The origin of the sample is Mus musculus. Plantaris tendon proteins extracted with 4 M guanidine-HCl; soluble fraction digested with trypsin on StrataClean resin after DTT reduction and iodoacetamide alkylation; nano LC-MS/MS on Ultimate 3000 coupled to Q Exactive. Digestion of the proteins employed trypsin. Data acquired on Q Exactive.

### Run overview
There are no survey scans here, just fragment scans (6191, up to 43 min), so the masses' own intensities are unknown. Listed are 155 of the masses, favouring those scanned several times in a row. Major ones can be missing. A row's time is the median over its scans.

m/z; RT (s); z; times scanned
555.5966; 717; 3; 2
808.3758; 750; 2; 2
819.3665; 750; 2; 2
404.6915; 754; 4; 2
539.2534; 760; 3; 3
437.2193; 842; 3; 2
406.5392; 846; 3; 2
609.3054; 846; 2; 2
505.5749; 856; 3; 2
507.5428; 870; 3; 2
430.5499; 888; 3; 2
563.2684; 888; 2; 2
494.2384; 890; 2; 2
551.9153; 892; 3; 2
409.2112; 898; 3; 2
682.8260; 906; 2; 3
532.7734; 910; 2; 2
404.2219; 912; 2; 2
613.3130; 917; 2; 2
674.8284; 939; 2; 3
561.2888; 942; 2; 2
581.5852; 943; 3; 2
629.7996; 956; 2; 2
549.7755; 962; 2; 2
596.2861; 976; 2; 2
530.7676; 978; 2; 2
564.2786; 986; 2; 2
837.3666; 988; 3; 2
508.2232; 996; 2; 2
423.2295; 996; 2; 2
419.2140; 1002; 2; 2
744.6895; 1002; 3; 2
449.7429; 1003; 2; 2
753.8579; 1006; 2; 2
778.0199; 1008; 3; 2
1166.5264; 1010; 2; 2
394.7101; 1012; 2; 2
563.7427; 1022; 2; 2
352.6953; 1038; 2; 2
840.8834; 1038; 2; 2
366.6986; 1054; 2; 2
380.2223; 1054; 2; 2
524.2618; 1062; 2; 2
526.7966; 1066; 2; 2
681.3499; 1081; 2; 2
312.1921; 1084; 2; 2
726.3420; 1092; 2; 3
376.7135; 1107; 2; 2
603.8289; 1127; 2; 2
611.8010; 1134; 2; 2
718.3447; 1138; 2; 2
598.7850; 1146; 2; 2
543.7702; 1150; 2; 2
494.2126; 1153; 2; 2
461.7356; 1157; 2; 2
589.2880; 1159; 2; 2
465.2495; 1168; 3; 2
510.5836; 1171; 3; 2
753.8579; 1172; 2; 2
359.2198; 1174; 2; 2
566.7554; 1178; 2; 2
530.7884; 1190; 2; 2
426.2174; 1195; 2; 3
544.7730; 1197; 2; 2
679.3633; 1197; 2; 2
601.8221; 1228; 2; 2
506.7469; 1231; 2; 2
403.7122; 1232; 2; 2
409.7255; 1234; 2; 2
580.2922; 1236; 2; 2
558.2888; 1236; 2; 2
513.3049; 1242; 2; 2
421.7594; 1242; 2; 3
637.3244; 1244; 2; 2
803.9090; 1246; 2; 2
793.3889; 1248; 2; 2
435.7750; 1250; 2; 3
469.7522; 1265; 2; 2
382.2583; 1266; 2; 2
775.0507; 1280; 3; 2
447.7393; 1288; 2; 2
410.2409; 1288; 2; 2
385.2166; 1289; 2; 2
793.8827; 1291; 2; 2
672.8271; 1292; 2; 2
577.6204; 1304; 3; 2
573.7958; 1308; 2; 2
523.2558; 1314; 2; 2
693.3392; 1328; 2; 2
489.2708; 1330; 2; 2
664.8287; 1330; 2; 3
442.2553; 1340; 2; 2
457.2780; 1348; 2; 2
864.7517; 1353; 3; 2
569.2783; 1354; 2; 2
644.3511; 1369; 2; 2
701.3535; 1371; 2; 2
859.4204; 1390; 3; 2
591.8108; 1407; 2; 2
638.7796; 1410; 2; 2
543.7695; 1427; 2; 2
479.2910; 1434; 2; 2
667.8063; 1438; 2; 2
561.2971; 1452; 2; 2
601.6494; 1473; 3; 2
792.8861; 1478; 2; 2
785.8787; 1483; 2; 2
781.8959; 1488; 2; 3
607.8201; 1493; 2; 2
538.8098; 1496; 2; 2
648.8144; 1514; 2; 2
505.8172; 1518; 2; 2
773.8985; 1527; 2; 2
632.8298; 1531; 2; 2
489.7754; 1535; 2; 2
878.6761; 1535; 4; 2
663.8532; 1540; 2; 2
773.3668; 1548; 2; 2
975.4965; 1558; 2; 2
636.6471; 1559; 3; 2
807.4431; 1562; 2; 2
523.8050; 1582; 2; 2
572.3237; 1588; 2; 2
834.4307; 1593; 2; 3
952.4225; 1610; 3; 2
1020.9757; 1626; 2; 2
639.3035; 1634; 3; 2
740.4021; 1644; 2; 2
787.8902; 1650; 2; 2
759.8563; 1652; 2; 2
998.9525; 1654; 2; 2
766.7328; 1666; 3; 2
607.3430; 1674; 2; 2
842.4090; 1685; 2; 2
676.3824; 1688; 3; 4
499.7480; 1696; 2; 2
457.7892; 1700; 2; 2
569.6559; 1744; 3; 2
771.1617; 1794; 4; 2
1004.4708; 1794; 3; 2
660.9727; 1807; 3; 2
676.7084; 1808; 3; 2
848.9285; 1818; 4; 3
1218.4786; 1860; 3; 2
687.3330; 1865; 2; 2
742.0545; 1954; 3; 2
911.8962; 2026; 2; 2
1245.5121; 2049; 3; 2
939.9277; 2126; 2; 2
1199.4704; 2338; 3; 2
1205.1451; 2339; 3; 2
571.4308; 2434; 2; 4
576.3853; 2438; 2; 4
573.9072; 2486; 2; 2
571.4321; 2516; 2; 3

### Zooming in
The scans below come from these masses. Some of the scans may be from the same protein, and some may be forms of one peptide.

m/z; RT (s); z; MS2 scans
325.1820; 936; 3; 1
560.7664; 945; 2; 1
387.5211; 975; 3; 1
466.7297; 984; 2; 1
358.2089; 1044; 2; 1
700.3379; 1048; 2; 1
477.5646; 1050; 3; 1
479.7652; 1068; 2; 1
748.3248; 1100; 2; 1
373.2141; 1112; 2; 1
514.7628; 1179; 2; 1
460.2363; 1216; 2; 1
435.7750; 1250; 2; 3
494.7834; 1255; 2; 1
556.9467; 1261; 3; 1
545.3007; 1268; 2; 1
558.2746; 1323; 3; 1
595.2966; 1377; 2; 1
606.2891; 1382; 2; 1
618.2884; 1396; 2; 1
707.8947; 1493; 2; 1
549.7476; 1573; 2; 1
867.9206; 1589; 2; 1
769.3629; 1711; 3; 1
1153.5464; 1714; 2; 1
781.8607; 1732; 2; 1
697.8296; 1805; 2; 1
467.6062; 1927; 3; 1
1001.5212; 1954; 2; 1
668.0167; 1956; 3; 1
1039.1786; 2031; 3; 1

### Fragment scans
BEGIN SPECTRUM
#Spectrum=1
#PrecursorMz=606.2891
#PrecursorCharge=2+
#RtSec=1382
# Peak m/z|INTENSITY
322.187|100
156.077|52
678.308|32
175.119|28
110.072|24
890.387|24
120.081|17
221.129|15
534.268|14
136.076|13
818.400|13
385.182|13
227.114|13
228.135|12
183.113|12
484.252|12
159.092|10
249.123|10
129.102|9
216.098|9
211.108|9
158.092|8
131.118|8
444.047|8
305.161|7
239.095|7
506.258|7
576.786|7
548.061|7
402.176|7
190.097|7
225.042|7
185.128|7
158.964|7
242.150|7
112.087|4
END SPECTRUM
Interpreted peaks: [(322.187, "y2"), (678.308, "b6"), (175.119, "y1"), (890.387, "b8"), (120.081, "imm(F)"), (534.268, "y4"), (158.092, "y1-NH3"), (305.161, "y2-NH3"), (506.258, "b4"), (242.150, "b2"), (112.087, "imm(R-NH3)")]
Peptide matches:
1) IQIEGDPDFR plus a sodium ion in place of a proton (+21.982 Da), site not determined (confidence 90%)
From: Periostin (Postn, Q62009)

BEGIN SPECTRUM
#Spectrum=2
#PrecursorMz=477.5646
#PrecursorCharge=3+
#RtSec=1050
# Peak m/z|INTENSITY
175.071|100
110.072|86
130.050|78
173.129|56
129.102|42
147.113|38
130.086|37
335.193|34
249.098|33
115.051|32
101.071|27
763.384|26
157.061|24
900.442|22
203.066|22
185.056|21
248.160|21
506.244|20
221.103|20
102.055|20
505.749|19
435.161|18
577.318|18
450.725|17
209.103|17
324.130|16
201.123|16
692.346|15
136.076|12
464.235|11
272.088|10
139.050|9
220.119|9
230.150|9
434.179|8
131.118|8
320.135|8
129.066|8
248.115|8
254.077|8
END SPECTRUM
Interpreted peaks: [(175.071, "a2"), (110.072, "imm(H)"), (173.129, "internal SI-CO"), (129.102, "y1-H2O"), (147.113, "y1"), (130.086, "y1-NH3"), (335.193, "y3"), (101.071, "imm(Q)"), (763.384, "y7"), (900.442, "y8"), (203.066, "b2"), (185.056, "b2-H2O"), (248.160, "y2"), (506.244, "y9-NH3++"), (102.055, "imm(E)"), (505.749, "y9-H2O++"), (577.318, "y5"), (450.725, "y8++"), (209.103, "internal HA"), (324.130, "internal HAD"), (201.123, "internal SI"), (692.346, "y6"), (464.235, "y4"), (272.088, "b3-H2O"), (230.150, "y2-H2O")]
Peptide matches:
1) DSSIQHADLESTK (confidence 99%)
From: Myocilin (Myoc, O70624)

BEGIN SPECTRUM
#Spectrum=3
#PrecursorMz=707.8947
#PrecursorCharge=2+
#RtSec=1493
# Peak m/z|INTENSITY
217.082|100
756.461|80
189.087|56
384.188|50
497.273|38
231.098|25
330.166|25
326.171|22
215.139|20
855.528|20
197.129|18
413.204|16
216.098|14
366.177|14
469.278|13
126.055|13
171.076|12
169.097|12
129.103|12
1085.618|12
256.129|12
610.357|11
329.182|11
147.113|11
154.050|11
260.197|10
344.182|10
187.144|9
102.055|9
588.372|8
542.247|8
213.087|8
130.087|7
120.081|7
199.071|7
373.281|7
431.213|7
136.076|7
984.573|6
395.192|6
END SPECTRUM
Interpreted peaks: [(217.082, "b2"), (756.461, "y7"), (189.087, "a2"), (384.188, "internal PASQ"), (497.273, "internal PASQI"), (231.098, "internal TE"), (330.166, "b3"), (326.171, "internal EVP"), (215.139, "internal LT"), (855.528, "y8"), (197.129, "internal VP"), (413.204, "b4-H2O"), (216.098, "internal SQ"), (169.097, "internal PA"), (129.103, "y1-H2O"), (1085.618, "y10"), (256.129, "internal PAS"), (610.357, "internal PASQIL"), (329.182, "internal SQI"), (147.113, "y1"), (260.197, "y2"), (344.182, "internal ELT"), (187.144, "internal LT-CO"), (102.055, "imm(E)"), (588.372, "y5"), (542.247, "b5-H2O"), (213.087, "internal TE-H2O"), (130.087, "y1-NH3"), (199.071, "b2-H2O"), (373.281, "y3"), (431.213, "b4"), (984.573, "y9")]
Peptide matches:
1) SELTEVPASQILK (confidence 99%)
From: Myocilin (Myoc, O70624)

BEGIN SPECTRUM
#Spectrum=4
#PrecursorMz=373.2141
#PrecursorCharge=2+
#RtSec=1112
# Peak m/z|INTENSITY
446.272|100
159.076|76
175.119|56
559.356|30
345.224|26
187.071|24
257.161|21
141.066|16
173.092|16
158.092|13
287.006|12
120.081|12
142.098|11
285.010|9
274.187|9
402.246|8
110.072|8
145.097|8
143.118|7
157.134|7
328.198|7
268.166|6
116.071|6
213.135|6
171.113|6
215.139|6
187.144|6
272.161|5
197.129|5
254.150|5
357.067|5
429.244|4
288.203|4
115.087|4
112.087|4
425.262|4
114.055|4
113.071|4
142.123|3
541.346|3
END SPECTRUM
Interpreted peaks: [(446.272, "y4"), (159.076, "a2"), (175.119, "y1"), (559.356, "y5"), (345.224, "y3"), (187.071, "b2"), (257.161, "y2-NH3"), (173.092, "internal TA"), (158.092, "y1-NH3"), (274.187, "y2"), (145.097, "internal TA-CO"), (143.118, "internal AV-CO"), (328.198, "y3-NH3"), (171.113, "internal AV"), (215.139, "internal IT"), (187.144, "internal IT-CO"), (272.161, "a3"), (197.129, "internal IT-H2O"), (429.244, "y4-NH3"), (112.087, "imm(R-NH3)"), (541.346, "y5-H2O")]
Peptide matches:
1) DAITAVR (confidence 99%)
From: Collagen alpha-3(VI) chain (Col6a3, E9PWQ3)

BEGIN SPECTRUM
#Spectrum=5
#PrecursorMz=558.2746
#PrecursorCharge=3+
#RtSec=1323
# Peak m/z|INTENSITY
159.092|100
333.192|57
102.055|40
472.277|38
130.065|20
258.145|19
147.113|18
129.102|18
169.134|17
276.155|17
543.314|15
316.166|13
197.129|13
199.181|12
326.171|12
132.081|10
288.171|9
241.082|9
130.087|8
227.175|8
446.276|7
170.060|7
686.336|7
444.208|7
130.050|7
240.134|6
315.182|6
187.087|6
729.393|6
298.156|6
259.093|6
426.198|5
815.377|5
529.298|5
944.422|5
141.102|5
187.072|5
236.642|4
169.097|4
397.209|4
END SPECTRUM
Interpreted peaks: [(159.092, "imm(W)"), (102.055, "imm(E)"), (472.277, "y4"), (258.145, "y2-H2O"), (147.113, "y1"), (129.102, "y1-H2O"), (169.134, "internal PV-CO"), (276.155, "y2"), (543.314, "y5"), (197.129, "internal PV"), (326.171, "internal PVE"), (241.082, "internal EE-H2O"), (130.087, "y1-NH3"), (686.336, "b6"), (444.208, "b4"), (729.393, "y6"), (259.093, "internal EE"), (426.198, "b4-H2O"), (815.377, "b7"), (944.422, "b8"), (187.072, "internal GE"), (236.642, "y4++"), (169.097, "b2-NH3"), (397.209, "internal APVE")]
Peptide matches:
1) KGEELEEEWAPVEK (confidence 99%)
From: Adipocyte enhancer-binding protein 1 (Aebp1, Q640N1)

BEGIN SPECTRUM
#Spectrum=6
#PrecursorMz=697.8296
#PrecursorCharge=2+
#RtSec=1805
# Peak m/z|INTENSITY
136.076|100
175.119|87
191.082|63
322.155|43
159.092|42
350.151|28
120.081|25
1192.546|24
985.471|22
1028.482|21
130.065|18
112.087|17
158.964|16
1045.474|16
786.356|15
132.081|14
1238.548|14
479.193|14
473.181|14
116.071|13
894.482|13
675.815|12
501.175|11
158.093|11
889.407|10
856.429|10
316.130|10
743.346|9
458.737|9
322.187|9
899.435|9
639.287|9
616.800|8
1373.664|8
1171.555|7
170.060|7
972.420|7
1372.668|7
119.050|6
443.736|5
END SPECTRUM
Interpreted peaks: [(136.076, "imm(Y)"), (175.119, "y1"), (322.155, "a2"), (159.092, "imm(W)"), (350.151, "b2"), (120.081, "imm(F)"), (1028.482, "y8-NH3"), (112.087, "imm(R-NH3)"), (473.181, "a3"), (894.482, "y7"), (501.175, "b3"), (158.093, "y1-NH3"), (322.187, "y2"), (972.420, "b7")]
Peptide matches:
1) YWEIFPNTFR, carrying a sodium ion in place of a proton (+21.982 Da) at an undetermined site (confidence 90%)
From: Decorin (Dcn, P28654)

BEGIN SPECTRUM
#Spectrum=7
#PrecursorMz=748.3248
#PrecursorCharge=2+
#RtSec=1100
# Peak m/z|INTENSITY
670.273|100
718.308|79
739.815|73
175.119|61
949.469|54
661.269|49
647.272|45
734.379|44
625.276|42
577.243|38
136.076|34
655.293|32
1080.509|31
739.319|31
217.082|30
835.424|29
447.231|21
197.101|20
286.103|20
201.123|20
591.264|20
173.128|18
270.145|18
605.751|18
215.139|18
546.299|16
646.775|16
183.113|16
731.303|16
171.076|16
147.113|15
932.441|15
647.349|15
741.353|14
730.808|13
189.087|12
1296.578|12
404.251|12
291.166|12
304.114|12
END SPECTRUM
Interpreted peaks: -
Peptide matches: no reliable match

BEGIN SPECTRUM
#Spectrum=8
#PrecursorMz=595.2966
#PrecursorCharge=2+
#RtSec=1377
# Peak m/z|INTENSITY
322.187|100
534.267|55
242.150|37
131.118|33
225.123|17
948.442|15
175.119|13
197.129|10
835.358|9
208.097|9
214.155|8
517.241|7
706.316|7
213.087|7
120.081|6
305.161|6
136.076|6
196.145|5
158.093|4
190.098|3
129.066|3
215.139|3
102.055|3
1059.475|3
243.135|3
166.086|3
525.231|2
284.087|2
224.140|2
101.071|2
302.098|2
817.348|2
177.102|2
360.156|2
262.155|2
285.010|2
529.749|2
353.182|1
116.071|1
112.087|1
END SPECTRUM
Against scan 1, this peptide measures about 21.98 Da lighter. Recurring here: that scan's b2, y1, y2 and y4.
Interpreted peaks: [(322.187, "y2"), (534.267, "y4"), (242.150, "b2"), (225.123, "b2-NH3"), (948.442, "y8"), (175.119, "y1"), (835.358, "y7"), (214.155, "a2"), (517.241, "y4-NH3"), (706.316, "y6"), (213.087, "internal DP"), (120.081, "imm(F)"), (305.161, "y2-NH3"), (158.093, "y1-NH3"), (215.139, "internal IE-CO"), (102.055, "imm(E)"), (1059.475, "y9-NH3"), (243.135, "internal IE"), (284.087, "internal EGD-H2O"), (224.140, "b2-H2O"), (101.071, "imm(Q)"), (302.098, "internal EGD"), (817.348, "y7-H2O"), (360.156, "internal PDF"), (529.749, "y9-H2O++"), (112.087, "imm(R-NH3)")]
Peptide matches:
1) IQIEGDPDFR (confidence 99%)
From: Periostin (Postn, Q62009)

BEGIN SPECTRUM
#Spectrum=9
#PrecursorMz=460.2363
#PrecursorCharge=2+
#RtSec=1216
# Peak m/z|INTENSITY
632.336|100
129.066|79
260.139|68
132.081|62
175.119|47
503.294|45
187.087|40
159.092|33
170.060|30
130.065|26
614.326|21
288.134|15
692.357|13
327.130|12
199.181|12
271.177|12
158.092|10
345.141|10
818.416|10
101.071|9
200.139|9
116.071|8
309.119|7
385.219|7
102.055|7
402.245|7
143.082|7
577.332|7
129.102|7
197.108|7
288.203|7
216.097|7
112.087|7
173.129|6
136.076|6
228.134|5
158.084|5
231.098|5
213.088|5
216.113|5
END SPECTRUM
Interpreted peaks: [(632.336, "y5"), (260.139, "a2"), (175.119, "y1"), (503.294, "y4"), (159.092, "imm(W)"), (614.326, "y5-H2O"), (288.134, "b2"), (327.130, "internal ETN-H2O"), (271.177, "y2-NH3"), (158.092, "y1-NH3"), (345.141, "internal ETN"), (818.416, "y6"), (200.139, "internal NI-CO"), (385.219, "y3-NH3"), (102.055, "imm(E)"), (402.245, "y3"), (288.203, "y2"), (216.097, "internal TN"), (112.087, "imm(R-NH3)"), (228.134, "internal NI"), (231.098, "internal ET"), (213.088, "internal ET-H2O")]
Peptide matches:
1) TWETNIR (confidence 99%)
From: Myocilin (Myoc, O70624)

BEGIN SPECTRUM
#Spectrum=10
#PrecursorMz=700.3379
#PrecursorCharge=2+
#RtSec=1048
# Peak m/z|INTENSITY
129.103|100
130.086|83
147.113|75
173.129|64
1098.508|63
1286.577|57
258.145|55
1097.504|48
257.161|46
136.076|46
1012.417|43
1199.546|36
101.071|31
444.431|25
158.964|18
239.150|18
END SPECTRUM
Interpreted peaks: [(129.103, "y1-H2O"), (130.086, "y1-NH3"), (147.113, "y1"), (173.129, "a2"), (1098.508, "y11"), (1286.577, "y13"), (258.145, "y2-NH3"), (257.161, "y2-H2O"), (1012.417, "b11"), (1199.546, "y12"), (101.071, "imm(Q)")]
Peptide matches:
1) ISTGGGETGETLQK with a sodium ion in place of a proton (+21.982 Da) (unlocalised) (confidence 40%)
From: Periostin (Postn, Q62009), if the peptide is right

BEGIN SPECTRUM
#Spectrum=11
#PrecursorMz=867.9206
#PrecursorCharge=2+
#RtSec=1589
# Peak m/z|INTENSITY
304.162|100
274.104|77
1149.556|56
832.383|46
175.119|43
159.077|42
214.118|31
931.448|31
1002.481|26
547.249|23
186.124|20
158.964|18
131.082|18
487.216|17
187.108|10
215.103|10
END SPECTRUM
Interpreted peaks: [(304.162, "y2"), (274.104, "b3"), (1149.556, "y11"), (832.383, "y8"), (175.119, "y1"), (159.077, "b2"), (214.118, "internal VN"), (931.448, "y9"), (1002.481, "y10"), (547.249, "y5"), (186.124, "internal VN-CO"), (131.082, "a2"), (487.216, "b5"), (187.108, "internal DV-CO"), (215.103, "internal DV")]
Peptide matches:
1) SADVNVFAVGVEGADER (confidence 99%)
From: Collagen alpha-3(VI) chain (Col6a3, E9PWQ3)

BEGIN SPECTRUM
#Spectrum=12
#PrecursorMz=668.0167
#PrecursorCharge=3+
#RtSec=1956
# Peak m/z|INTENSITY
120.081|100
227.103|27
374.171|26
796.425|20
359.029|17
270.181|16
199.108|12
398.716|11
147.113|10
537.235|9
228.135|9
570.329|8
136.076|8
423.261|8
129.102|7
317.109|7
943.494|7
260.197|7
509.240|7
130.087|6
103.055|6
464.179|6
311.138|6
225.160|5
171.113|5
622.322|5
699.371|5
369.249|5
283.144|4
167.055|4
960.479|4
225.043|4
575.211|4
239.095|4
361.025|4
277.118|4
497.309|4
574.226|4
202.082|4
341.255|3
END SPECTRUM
Interpreted peaks: [(120.081, "imm(F)"), (227.103, "internal PE"), (374.171, "internal FPE"), (796.425, "y6"), (270.181, "b3"), (199.108, "internal PE-CO"), (398.716, "y6++"), (147.113, "y1"), (537.235, "internal PEFY"), (228.135, "internal VQ"), (570.329, "y4"), (136.076, "imm(Y)"), (423.261, "y3"), (129.102, "y1-H2O"), (317.109, "internal SND"), (943.494, "y7"), (260.197, "y2"), (130.087, "y1-NH3"), (464.179, "internal FSND"), (311.138, "internal FY"), (171.113, "b2"), (699.371, "y5"), (369.249, "b4"), (283.144, "internal FY-CO"), (960.479, "b9"), (277.118, "internal EF"), (497.309, "b5"), (202.082, "internal SN"), (341.255, "a4")]
Peptide matches:
1) IGVVQFSNDVFPEFYLK (confidence 99%)
From: Collagen alpha-3(VI) chain (Col6a3, E9PWQ3)

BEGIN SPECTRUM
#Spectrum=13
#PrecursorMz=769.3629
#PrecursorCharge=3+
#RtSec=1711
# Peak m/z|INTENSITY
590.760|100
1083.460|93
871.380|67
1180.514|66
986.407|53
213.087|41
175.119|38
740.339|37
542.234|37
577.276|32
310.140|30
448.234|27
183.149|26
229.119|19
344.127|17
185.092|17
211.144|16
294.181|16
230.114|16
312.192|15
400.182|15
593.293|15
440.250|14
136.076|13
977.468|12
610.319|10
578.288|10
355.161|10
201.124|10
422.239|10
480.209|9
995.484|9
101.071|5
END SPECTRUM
Interpreted peaks: [(590.760, "y9++"), (1083.460, "y8"), (871.380, "y6"), (1180.514, "y9"), (986.407, "y7"), (213.087, "internal PD"), (175.119, "y1"), (740.339, "y5"), (542.234, "y8++"), (577.276, "y4"), (310.140, "internal PPD"), (448.234, "y3"), (183.149, "internal PL-CO"), (229.119, "b2"), (344.127, "internal PDM"), (185.092, "internal PD-CO"), (211.144, "internal PL"), (294.181, "internal PLT-H2O"), (230.114, "internal TQ"), (312.192, "internal PLT"), (400.182, "b4"), (593.293, "b6-NH3"), (440.250, "internal PLTQ"), (136.076, "imm(Y)"), (610.319, "b6"), (201.124, "a2"), (480.209, "b5-NH3"), (995.484, "b10-H2O"), (101.071, "imm(Q)")]
Peptide matches:
1) LDGNPLTQSSLPPDMYEC[Carbamidomethyl]LR (confidence 99%)
From: Lumican (Lum, P51885)

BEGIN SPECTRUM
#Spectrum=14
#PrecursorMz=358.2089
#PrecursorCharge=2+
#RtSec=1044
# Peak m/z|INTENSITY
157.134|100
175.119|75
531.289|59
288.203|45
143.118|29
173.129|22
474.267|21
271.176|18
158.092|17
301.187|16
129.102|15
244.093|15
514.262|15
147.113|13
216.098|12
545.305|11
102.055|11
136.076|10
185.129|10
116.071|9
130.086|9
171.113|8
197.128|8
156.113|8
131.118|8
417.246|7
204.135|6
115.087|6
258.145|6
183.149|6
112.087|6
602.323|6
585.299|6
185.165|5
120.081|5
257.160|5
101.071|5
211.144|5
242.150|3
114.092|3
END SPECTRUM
Interpreted peaks: [(175.119, "y1"), (288.203, "y2"), (143.118, "a2"), (474.267, "y4"), (271.176, "y2-NH3"), (158.092, "y1-NH3"), (545.305, "y5"), (171.113, "b2"), (112.087, "imm(R-NH3)"), (242.150, "b3")]
Peptide matches:
1) AVADAIR (confidence 30%)
2) LGAGIER (confidence 30%)

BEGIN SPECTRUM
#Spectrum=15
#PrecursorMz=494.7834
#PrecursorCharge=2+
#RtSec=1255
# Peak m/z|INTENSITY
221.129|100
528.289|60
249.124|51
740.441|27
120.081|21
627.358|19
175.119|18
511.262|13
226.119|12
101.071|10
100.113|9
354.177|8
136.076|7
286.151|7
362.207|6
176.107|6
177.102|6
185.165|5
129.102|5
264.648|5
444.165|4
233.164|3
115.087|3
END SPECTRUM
Interpreted peaks: [(221.129, "a2"), (528.289, "y4"), (249.124, "b2"), (740.441, "y6"), (120.081, "imm(F)"), (627.358, "y5"), (175.119, "y1"), (511.262, "y4-NH3"), (226.119, "internal PQ"), (101.071, "imm(Q)"), (354.177, "internal PQQ"), (286.151, "y2-NH3"), (362.207, "b3"), (264.648, "y4++")]
Peptide matches:
1) TFIVPQQR (confidence 98%)
From: Angiopoietin-related protein 2 (Angptl2, Q9R045)

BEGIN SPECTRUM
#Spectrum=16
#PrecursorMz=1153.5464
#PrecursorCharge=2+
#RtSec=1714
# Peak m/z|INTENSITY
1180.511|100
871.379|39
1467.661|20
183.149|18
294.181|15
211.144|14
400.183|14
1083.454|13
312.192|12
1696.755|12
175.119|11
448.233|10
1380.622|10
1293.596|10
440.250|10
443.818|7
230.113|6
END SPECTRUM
The same neutral mass as scan 13, in a different charge state and at about the same time. The peaks in common include scan 13's b4, y1, y3, y6, y8 and y9.
Interpreted peaks: [(1180.511, "y9"), (871.379, "y6"), (1467.661, "y12"), (183.149, "internal PL-CO"), (294.181, "internal PLT-H2O"), (211.144, "internal PL"), (400.183, "b4"), (1083.454, "y8"), (312.192, "internal PLT"), (1696.755, "y14"), (175.119, "y1"), (448.233, "y3"), (1380.622, "y11"), (1293.596, "y10"), (440.250, "internal PLTQ"), (230.113, "internal TQ")]
Peptide matches:
1) LDGNPLTQSSLPPDMYEC[Carbamidomethyl]LR (confidence 99%)
From: Lumican (Lum, P51885)

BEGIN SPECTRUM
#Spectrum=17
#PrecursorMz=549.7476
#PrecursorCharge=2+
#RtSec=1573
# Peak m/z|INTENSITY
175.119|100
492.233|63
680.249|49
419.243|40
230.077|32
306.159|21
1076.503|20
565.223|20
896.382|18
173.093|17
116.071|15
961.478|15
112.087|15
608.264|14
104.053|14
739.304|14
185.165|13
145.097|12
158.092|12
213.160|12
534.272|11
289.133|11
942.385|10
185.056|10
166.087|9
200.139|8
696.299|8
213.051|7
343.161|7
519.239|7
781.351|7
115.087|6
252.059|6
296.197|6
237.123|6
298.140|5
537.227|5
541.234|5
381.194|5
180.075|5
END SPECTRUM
Interpreted peaks: [(175.119, "y1"), (492.233, "y8++"), (680.249, "b6"), (419.243, "y3"), (230.077, "b2"), (306.159, "y2"), (565.223, "b5"), (112.087, "imm(R-NH3)"), (104.053, "imm(M)"), (739.304, "y6-NH3"), (158.092, "y1-NH3"), (534.272, "y4"), (289.133, "y2-NH3"), (213.051, "b2-NH3"), (343.161, "b3"), (537.227, "a5"), (541.234, "parent-NH3++")]
Peptide matches:
1) DNLAEDIMR + a sodium ion in place of a proton (+21.982 Da) (site open) (confidence 90%)
From: Vimentin (Vim, P20152)

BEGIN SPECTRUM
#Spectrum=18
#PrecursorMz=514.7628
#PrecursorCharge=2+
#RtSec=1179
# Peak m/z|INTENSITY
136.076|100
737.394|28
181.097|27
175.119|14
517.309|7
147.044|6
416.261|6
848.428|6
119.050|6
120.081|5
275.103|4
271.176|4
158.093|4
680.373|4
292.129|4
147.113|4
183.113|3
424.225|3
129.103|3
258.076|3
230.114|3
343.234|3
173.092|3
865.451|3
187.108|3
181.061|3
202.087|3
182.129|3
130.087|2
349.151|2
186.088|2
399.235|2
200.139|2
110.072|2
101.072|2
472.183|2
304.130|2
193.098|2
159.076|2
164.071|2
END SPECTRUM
Interpreted peaks: [(136.076, "imm(Y)"), (737.394, "y7"), (175.119, "y1"), (517.309, "y5"), (416.261, "y4"), (848.428, "y8-NH3"), (275.103, "b2-NH3"), (271.176, "y2-NH3"), (158.093, "y1-NH3"), (680.373, "y6"), (292.129, "b2"), (424.225, "y8-H2O++"), (230.114, "internal TGA"), (865.451, "y8"), (349.151, "b3"), (186.088, "internal QG"), (399.235, "y4-NH3"), (101.072, "imm(Q)"), (159.076, "internal TG")]
Peptide matches:
1) YQGYTGALR (confidence 99%)
From: Lactotransferrin (Ltf, P08071)

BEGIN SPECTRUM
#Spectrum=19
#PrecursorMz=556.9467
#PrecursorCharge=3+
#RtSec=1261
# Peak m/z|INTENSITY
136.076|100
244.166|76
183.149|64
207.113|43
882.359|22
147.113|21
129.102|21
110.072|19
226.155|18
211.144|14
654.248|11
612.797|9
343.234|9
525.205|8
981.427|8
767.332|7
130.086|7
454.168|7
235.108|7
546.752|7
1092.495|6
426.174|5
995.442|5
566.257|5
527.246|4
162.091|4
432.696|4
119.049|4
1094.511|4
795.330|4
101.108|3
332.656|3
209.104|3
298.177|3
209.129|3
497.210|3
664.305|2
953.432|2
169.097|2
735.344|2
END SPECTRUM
Interpreted peaks: [(136.076, "imm(Y)"), (244.166, "y2"), (183.149, "internal PI-CO"), (207.113, "a2"), (147.113, "y1"), (129.102, "y1-H2O"), (110.072, "imm(H)"), (226.155, "y2-H2O"), (211.144, "internal PI"), (612.797, "y12++"), (343.234, "y3"), (130.086, "y1-NH3"), (235.108, "b2"), (527.246, "internal PISGGD"), (101.108, "imm(K)"), (209.104, "internal HA"), (298.177, "internal PIS"), (169.097, "internal AP")]
Peptide matches:
1) YAPISGGDHAEIDVPK (confidence 90%)
From: Tenascin (Tnc, Q80YX1)

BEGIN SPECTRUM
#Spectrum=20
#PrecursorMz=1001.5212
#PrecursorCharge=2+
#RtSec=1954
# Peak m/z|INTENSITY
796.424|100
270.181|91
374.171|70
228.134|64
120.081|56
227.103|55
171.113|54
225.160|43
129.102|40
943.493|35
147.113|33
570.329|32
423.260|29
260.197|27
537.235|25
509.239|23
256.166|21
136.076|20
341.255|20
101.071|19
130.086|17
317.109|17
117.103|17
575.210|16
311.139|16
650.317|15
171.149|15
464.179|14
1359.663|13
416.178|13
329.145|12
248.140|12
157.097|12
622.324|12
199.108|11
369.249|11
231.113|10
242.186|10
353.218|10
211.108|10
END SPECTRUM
Same neutral mass as scan 12, at another charge and at about the same time. Recurring here: that scan's b3, b4, y1, y2, y3, y4, y6 and y7.
Interpreted peaks: [(796.424, "y6"), (270.181, "b3"), (374.171, "internal FPE"), (228.134, "internal VQ"), (120.081, "imm(F)"), (227.103, "internal PE"), (171.113, "b2"), (129.102, "y1-H2O"), (943.493, "y7"), (147.113, "y1"), (570.329, "y4"), (423.260, "y3"), (260.197, "y2"), (537.235, "internal PEFY"), (256.166, "internal GVV"), (136.076, "imm(Y)"), (341.255, "a4"), (101.071, "imm(Q)"), (130.086, "y1-NH3"), (317.109, "internal SND"), (311.139, "internal FY"), (650.317, "internal PEFYL"), (464.179, "internal FSND"), (416.178, "internal SNDV"), (329.145, "internal NDV"), (157.097, "internal GV"), (199.108, "internal PE-CO"), (369.249, "b4"), (242.186, "a3")]
Peptide matches:
1) IGVVQFSNDVFPEFYLK (confidence 99%)
From: Collagen alpha-3(VI) chain (Col6a3, E9PWQ3)

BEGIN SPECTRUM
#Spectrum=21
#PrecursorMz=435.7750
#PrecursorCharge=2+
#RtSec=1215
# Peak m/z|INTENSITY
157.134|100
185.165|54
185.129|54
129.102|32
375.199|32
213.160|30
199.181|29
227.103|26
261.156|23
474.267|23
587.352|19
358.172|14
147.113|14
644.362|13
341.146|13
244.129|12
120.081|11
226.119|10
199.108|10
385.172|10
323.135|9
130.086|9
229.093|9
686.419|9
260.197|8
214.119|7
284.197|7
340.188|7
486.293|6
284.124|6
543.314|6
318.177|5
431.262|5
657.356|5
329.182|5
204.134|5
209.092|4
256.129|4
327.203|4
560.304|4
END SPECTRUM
Interpreted peaks: -
Peptide matches: not identified

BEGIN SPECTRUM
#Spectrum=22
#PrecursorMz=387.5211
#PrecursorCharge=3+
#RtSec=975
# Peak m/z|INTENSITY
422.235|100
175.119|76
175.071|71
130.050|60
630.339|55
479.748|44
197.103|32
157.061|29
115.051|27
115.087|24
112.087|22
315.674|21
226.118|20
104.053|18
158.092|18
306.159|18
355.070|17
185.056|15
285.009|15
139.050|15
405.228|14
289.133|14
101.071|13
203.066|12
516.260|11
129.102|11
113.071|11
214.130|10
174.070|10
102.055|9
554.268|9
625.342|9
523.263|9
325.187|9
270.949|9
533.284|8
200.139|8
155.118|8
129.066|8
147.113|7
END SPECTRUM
Interpreted peaks: [(422.235, "y7++"), (175.119, "y1"), (175.071, "a2"), (630.339, "y5"), (479.748, "y8++"), (112.087, "imm(R-NH3)"), (315.674, "y5++"), (226.118, "internal PQ"), (104.053, "imm(M)"), (158.092, "y1-NH3"), (306.159, "y2"), (185.056, "b2-H2O"), (405.228, "y3"), (289.133, "y2-NH3"), (101.071, "imm(Q)"), (203.066, "b2"), (516.260, "y4-NH3"), (214.130, "internal GR"), (523.263, "y9++"), (325.187, "internal PQV"), (533.284, "y4")]
Peptide matches:
1) DSDGRPQVMR (confidence 99%)
From: Tenascin XB (Tnxb, A0A5F8MPH8)

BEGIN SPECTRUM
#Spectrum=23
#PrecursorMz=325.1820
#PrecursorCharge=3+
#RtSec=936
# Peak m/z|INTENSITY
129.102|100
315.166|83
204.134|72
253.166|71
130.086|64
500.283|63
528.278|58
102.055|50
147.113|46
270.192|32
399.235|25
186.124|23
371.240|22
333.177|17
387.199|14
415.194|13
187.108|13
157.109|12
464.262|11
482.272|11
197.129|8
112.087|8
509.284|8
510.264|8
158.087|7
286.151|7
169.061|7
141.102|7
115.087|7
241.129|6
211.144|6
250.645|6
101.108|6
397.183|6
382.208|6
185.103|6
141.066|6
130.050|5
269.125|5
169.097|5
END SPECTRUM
Interpreted peaks: [(129.102, "y1-H2O"), (315.166, "y3-H2O"), (204.134, "y2"), (253.166, "b2-NH3"), (130.086, "y1-NH3"), (500.283, "a4"), (528.278, "b4"), (102.055, "imm(E)"), (147.113, "y1"), (270.192, "b2"), (399.235, "b3"), (186.124, "y2-H2O"), (371.240, "a3"), (333.177, "y3"), (415.194, "internal REE"), (187.108, "y2-NH3"), (112.087, "imm(R-NH3)"), (510.264, "b4-H2O"), (158.087, "y3-H2O++"), (286.151, "internal RE"), (101.108, "imm(K)"), (397.183, "internal REE-H2O"), (382.208, "b3-NH3")]
Peptide matches:
1) LREEIEGK (confidence 99%)
From: Periostin (Postn, Q62009)

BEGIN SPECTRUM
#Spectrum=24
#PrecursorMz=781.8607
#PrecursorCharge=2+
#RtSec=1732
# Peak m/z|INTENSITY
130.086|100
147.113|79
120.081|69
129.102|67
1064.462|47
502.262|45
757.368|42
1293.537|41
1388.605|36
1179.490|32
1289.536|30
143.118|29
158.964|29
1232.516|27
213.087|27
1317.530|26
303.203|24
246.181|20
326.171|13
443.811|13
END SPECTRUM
Interpreted peaks: -
Peptide matches: none found

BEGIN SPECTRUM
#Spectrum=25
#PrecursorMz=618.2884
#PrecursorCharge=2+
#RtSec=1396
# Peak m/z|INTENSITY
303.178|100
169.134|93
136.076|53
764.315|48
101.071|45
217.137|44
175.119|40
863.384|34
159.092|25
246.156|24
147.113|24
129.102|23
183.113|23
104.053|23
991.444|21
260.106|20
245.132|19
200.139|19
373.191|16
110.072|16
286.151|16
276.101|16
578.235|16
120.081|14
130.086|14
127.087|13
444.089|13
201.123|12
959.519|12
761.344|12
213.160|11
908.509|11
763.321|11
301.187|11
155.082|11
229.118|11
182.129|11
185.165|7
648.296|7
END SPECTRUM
Interpreted peaks: [(303.178, "y2"), (764.315, "y5"), (101.071, "imm(Q)"), (217.137, "a2"), (175.119, "y1"), (863.384, "y6"), (159.092, "imm(W)"), (104.053, "imm(M)"), (991.444, "y7"), (260.106, "internal MQ"), (245.132, "b2"), (373.191, "b3"), (286.151, "y2-NH3"), (578.235, "y4")]
Peptide matches:
1) LMQVWC[Carbamidomethyl]DQR (confidence 99%)
From: Angiopoietin-related protein 2 (Angptl2, Q9R045)

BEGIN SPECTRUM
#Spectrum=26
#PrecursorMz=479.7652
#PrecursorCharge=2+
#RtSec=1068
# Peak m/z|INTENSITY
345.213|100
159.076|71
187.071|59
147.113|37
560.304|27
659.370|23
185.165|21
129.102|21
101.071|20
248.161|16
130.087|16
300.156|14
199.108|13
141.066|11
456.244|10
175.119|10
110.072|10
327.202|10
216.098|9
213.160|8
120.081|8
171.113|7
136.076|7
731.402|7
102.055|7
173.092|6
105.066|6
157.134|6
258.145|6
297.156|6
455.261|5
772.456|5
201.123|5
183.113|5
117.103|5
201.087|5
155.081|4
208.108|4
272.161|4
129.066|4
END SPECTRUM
Interpreted peaks: [(345.213, "y3"), (159.076, "a2"), (187.071, "b2"), (147.113, "y1"), (560.304, "y5"), (659.370, "y6"), (185.165, "internal LV-CO"), (129.102, "y1-H2O"), (101.071, "imm(Q)"), (248.161, "y2"), (130.087, "y1-NH3"), (300.156, "b3"), (199.108, "internal PT"), (456.244, "y4-NH3"), (327.202, "y3-H2O"), (216.098, "internal SQ"), (213.160, "internal LV"), (171.113, "internal PT-CO"), (455.261, "y4-H2O"), (772.456, "y7"), (272.161, "a3")]
Peptide matches:
1) DALVSQPTK (confidence 99%)
From: Collagen alpha-1(XIV) chain (Col14a1, Q80X19)

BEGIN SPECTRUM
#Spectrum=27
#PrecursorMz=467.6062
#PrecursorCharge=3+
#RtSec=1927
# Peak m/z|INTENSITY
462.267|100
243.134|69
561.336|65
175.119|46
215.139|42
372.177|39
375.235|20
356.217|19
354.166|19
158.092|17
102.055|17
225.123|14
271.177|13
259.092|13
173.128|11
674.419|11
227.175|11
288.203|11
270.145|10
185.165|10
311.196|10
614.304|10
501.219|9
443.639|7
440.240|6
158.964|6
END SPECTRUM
Interpreted peaks: [(462.267, "y4"), (243.134, "b2"), (561.336, "y5"), (175.119, "y1"), (215.139, "a2"), (372.177, "b3"), (375.235, "y3"), (356.217, "internal LEL"), (354.166, "b3-H2O"), (158.092, "y1-NH3"), (102.055, "imm(E)"), (225.123, "b2-H2O"), (271.177, "y2-NH3"), (259.092, "internal EE"), (674.419, "y6"), (227.175, "internal LL"), (288.203, "y2"), (614.304, "b5"), (501.219, "internal EELE")]
Peptide matches:
1) LEELELLVSSLR (confidence 99%)
From: Tenascin (Tnc, Q80YX1)

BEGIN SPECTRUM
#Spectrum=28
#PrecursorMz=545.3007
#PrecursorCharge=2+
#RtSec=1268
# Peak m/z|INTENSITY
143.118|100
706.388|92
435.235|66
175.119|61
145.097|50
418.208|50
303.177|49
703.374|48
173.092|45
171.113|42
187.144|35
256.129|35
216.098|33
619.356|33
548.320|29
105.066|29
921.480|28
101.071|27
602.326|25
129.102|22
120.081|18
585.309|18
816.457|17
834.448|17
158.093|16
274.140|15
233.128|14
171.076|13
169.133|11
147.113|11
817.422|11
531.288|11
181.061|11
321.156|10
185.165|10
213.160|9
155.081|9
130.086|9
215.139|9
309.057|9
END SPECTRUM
Interpreted peaks: [(175.119, "y1"), (145.097, "a2"), (418.208, "y4"), (303.177, "y3"), (703.374, "y7"), (173.092, "b2"), (256.129, "b3-H2O"), (602.326, "y6"), (816.457, "y8"), (158.093, "y1-NH3"), (274.140, "b3"), (531.288, "y5"), (155.081, "b2-H2O")]
Peptide matches:
1) TATITALDAGR (confidence 99%)
From: Tenascin XB (Tnxb, A0A5F8MPH8)

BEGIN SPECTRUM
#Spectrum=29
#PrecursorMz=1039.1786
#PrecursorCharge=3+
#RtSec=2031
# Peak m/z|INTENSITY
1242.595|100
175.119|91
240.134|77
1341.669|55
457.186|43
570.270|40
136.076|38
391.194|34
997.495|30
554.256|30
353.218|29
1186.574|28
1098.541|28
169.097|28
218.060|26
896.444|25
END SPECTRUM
Interpreted peaks: [(1242.595, "y11"), (175.119, "y1"), (240.134, "internal PAA"), (1341.669, "y12"), (457.186, "b5"), (570.270, "b6"), (136.076, "imm(Y)"), (391.194, "y3"), (997.495, "y8"), (554.256, "y4"), (353.218, "internal PAAL"), (1098.541, "y9"), (169.097, "internal PA"), (218.060, "b2"), (896.444, "y7")]
Peptide matches:
1) GC[Carbamidomethyl]PAALPLSNLYETMGVVGSTTTQLYTDR (confidence 90%)
From: Transforming growth factor-beta-induced protein ig-h3 (Tgfbi, P82198)

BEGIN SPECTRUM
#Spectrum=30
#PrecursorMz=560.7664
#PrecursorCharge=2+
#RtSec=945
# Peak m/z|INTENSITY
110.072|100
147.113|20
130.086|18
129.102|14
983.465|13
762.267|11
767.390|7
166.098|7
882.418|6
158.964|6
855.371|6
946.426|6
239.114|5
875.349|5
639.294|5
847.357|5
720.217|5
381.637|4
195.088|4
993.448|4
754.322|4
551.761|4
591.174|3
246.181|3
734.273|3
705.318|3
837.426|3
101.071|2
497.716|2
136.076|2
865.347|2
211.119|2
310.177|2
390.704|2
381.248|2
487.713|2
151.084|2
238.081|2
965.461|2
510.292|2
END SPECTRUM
Interpreted peaks: [(110.072, "imm(H)"), (147.113, "y1"), (130.086, "y1-NH3"), (129.102, "y1-H2O"), (983.465, "y8"), (762.267, "b6"), (767.390, "y6"), (882.418, "y7"), (239.114, "b2"), (875.349, "b7"), (847.357, "a7"), (381.637, "b6++"), (551.761, "parent-H2O++"), (246.181, "y2"), (734.273, "a6"), (101.071, "imm(Q)"), (211.119, "a2"), (487.713, "b8++"), (965.461, "y8-H2O"), (510.292, "y4")]
Peptide matches:
1) HTDQEELVK + a sodium ion in place of a proton (+21.982 Da) (site open) (confidence 90%)
From: Collagen alpha-3(VI) chain (Col6a3, E9PWQ3)

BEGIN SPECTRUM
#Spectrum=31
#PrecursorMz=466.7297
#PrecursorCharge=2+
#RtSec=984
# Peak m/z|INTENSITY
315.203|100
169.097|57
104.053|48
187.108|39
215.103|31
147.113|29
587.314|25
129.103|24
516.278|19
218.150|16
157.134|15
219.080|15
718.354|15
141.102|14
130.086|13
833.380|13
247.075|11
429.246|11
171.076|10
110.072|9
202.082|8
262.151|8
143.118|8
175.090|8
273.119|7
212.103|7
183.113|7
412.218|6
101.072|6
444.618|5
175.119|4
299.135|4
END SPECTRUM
Interpreted peaks: [(315.203, "y3"), (169.097, "internal PA"), (104.053, "imm(M)"), (187.108, "a2"), (215.103, "b2"), (147.113, "y1"), (587.314, "y6"), (129.103, "y1-H2O"), (516.278, "y5"), (218.150, "y2"), (219.080, "internal DM-CO"), (718.354, "y7"), (141.102, "internal PA-CO"), (130.086, "y1-NH3"), (833.380, "y8"), (247.075, "internal DM"), (429.246, "y4"), (202.082, "internal SN"), (273.119, "internal ASN"), (212.103, "internal NP"), (412.218, "y4-NH3"), (299.135, "internal SNP")]
Peptide matches:
1) VDMASNPAK (confidence 99%)
From: Tenascin (Tnc, Q80YX1)

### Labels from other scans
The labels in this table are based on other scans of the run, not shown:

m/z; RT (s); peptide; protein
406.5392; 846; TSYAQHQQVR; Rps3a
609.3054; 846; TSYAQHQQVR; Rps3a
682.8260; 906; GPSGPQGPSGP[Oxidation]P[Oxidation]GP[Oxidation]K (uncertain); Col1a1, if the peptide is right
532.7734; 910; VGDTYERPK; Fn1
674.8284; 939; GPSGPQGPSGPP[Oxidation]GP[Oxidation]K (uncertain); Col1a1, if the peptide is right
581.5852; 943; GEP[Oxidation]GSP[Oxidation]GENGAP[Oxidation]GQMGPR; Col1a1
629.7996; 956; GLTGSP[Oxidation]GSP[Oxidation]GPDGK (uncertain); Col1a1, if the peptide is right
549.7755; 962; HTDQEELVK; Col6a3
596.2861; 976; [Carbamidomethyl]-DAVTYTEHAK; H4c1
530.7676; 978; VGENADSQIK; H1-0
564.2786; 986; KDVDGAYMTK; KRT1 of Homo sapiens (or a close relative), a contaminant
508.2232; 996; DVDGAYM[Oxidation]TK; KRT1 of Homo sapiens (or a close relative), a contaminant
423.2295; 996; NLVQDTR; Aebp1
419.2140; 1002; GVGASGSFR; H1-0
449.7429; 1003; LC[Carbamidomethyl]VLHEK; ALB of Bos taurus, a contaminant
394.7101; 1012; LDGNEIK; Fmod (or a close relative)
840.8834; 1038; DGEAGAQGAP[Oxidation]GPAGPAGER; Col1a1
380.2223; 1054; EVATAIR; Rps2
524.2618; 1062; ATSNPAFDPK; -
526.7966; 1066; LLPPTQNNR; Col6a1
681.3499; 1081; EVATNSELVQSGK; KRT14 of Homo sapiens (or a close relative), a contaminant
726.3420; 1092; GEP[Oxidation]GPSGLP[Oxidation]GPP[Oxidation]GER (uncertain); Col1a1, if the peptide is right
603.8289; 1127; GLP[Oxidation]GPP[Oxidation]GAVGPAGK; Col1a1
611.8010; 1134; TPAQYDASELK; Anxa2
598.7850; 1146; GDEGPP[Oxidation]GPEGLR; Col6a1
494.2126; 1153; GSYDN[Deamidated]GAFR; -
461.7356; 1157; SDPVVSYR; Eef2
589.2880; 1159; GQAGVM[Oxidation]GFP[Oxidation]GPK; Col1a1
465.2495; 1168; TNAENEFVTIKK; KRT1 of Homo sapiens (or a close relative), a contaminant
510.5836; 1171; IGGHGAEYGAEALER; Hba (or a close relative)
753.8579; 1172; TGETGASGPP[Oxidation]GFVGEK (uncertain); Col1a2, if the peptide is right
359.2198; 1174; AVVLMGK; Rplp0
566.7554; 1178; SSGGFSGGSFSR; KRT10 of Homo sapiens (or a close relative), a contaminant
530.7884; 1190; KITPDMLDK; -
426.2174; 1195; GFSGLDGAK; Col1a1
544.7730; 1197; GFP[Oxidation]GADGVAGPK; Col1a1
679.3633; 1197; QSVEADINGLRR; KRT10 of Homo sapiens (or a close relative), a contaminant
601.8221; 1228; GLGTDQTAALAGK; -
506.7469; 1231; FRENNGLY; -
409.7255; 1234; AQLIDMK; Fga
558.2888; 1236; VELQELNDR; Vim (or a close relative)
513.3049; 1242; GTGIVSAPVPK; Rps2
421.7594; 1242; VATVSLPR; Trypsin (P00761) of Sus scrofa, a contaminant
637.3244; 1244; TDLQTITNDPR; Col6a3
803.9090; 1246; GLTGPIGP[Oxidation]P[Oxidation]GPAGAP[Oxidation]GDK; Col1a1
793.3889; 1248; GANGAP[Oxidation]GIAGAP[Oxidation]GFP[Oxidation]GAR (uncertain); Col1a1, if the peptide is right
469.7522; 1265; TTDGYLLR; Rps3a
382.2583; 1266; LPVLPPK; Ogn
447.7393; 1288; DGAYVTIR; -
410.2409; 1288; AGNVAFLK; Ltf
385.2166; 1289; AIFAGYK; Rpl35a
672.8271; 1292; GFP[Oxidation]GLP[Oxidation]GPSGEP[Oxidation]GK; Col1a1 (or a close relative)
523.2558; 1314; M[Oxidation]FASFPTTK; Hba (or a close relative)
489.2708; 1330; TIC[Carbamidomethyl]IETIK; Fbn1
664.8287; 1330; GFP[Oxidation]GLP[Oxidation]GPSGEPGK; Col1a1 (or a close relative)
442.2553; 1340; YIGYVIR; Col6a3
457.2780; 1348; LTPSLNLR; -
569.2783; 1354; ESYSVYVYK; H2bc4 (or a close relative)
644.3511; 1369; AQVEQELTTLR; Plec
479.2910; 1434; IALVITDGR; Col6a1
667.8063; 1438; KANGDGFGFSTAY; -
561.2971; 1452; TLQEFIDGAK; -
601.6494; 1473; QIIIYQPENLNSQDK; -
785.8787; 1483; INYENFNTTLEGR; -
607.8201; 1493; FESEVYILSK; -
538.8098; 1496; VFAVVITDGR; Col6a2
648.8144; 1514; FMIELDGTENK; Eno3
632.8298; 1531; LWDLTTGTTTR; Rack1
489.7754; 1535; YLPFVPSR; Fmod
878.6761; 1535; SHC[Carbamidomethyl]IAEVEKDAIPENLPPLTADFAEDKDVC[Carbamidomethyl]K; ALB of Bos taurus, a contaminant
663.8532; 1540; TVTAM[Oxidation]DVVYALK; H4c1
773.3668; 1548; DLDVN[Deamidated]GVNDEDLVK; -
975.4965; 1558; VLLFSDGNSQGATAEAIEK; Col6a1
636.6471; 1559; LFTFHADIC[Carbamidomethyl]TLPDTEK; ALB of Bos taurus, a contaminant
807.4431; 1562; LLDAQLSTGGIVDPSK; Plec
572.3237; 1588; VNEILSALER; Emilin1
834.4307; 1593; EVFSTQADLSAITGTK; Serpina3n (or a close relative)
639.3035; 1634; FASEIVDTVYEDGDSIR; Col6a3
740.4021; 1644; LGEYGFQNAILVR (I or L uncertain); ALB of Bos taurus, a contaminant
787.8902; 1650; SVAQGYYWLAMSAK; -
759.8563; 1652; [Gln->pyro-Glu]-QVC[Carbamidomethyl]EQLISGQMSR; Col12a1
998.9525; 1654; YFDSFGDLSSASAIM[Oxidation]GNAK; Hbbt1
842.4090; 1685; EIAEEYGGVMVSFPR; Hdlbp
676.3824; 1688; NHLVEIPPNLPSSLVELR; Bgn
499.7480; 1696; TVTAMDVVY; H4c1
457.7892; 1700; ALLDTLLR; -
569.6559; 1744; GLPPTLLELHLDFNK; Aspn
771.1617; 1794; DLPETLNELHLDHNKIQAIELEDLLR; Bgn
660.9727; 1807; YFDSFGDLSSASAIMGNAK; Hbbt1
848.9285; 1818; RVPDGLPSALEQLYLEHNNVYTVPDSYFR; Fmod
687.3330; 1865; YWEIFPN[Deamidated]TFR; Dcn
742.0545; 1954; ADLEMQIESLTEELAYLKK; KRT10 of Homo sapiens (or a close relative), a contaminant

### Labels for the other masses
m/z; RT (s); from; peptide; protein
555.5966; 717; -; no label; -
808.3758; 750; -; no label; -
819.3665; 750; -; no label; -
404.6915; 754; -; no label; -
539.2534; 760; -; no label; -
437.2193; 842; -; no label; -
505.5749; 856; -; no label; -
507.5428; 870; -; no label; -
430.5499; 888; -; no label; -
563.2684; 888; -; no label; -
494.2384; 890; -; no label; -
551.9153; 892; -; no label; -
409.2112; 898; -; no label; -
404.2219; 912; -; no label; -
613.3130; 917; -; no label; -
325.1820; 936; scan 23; LREEIEGK; Postn
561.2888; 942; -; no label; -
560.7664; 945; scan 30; HTDQEELVK + a sodium ion in place of a proton (+21.982 Da) (site open); Col6a3
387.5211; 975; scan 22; DSDGRPQVMR; Tnxb
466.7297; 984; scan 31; VDMASNPAK; Tnc
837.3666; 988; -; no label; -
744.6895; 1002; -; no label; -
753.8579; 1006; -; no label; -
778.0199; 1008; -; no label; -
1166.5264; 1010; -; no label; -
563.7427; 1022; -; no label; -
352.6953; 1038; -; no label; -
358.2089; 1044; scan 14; AVADAIR (only a guess); -
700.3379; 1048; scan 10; ISTGGGETGETLQK with a sodium ion in place of a proton (+21.982 Da) (unlocalised) (only a guess); Postn, if the peptide is right
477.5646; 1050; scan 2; DSSIQHADLESTK; Myoc
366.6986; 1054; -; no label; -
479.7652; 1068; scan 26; DALVSQPTK; Col14a1
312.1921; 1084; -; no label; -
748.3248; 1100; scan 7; no label; -
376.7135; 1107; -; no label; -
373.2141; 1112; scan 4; DAITAVR; Col6a3
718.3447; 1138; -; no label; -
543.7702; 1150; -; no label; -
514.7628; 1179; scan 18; YQGYTGALR; Ltf
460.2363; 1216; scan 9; TWETNIR; Myoc
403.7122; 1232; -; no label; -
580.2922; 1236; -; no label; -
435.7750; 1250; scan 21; no label; -
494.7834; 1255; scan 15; TFIVPQQR; Angptl2
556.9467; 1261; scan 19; YAPISGGDHAEIDVPK; Tnc
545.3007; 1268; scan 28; TATITALDAGR; Tnxb
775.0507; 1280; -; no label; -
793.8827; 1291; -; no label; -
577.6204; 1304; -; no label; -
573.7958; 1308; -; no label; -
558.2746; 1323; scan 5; KGEELEEEWAPVEK; Aebp1
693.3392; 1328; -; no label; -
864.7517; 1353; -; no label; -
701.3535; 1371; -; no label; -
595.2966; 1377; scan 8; IQIEGDPDFR; Postn
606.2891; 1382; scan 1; IQIEGDPDFR with a sodium ion in place of a proton (+21.982 Da) (unlocalised); Postn
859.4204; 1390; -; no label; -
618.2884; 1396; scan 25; LMQVWC[Carbamidomethyl]DQR; Angptl2
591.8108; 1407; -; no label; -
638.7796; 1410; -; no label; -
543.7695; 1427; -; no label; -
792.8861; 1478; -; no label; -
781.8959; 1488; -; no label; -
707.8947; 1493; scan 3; SELTEVPASQILK; Myoc
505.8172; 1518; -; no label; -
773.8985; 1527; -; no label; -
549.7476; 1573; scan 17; DNLAEDIMR, carrying a sodium ion in place of a proton (+21.982 Da) at an undetermined site; Vim
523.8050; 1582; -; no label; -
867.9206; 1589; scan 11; SADVNVFAVGVEGADER; Col6a3
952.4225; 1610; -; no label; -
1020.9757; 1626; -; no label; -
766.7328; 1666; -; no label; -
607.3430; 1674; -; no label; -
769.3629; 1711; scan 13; LDGNPLTQSSLPPDMYEC[Carbamidomethyl]LR; Lum
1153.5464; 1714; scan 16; LDGNPLTQSSLPPDMYEC[Carbamidomethyl]LR; Lum
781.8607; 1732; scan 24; no label; -
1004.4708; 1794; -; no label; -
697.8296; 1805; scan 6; YWEIFPNTFR with a sodium ion in place of a proton (+21.982 Da); the site is not settled; Dcn
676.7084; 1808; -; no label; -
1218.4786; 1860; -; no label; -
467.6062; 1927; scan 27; LEELELLVSSLR; Tnc
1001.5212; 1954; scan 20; IGVVQFSNDVFPEFYLK; Col6a3
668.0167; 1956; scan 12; IGVVQFSNDVFPEFYLK; Col6a3
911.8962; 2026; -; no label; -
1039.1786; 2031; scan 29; GC[Carbamidomethyl]PAALPLSNLYETMGVVGSTTTQLYTDR; Tgfbi
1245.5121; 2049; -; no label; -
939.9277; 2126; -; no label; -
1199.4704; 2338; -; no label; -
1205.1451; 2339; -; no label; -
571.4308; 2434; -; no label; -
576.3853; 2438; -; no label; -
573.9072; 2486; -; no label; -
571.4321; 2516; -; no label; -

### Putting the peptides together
- Scans 1, 8 and 23: 2 peptides of Periostin (Postn, Q62009). These scans cover residues 124-131 and 705-714 of its 838 residues. Scan 10 may belong here too.
- Scans 2, 3 and 9: 3 peptides of Myocilin (Myoc, O70624). These scans cover residues 63-75, 203-215 and 402-408 of its 490 residues.
- Scans 4, 11, 12, 20 and 30: 4 peptides of Collagen alpha-3(VI) chain (Col6a3, E9PWQ3). These scans cover residues 166-182, 506-512, 1369-1377 and 1472-1488 of its 3284 residues.
- Scans 15 and 25: 2 peptides of Angiopoietin-related protein 2 (Angptl2, Q9R045). These scans cover residues 57-64 and 302-310 of its 493 residues.
- Scans 19, 27 and 31: 3 peptides of Tenascin (Tnc, Q80YX1). These scans cover residues 126-137, 878-886 and 927-942 of its 2110 residues.
- Scans 22 and 28: 2 peptides of Tenascin XB (Tnxb, A0A5F8MPH8). These scans cover residues 2048-2058 and 2453-2462 of its 4356 residues.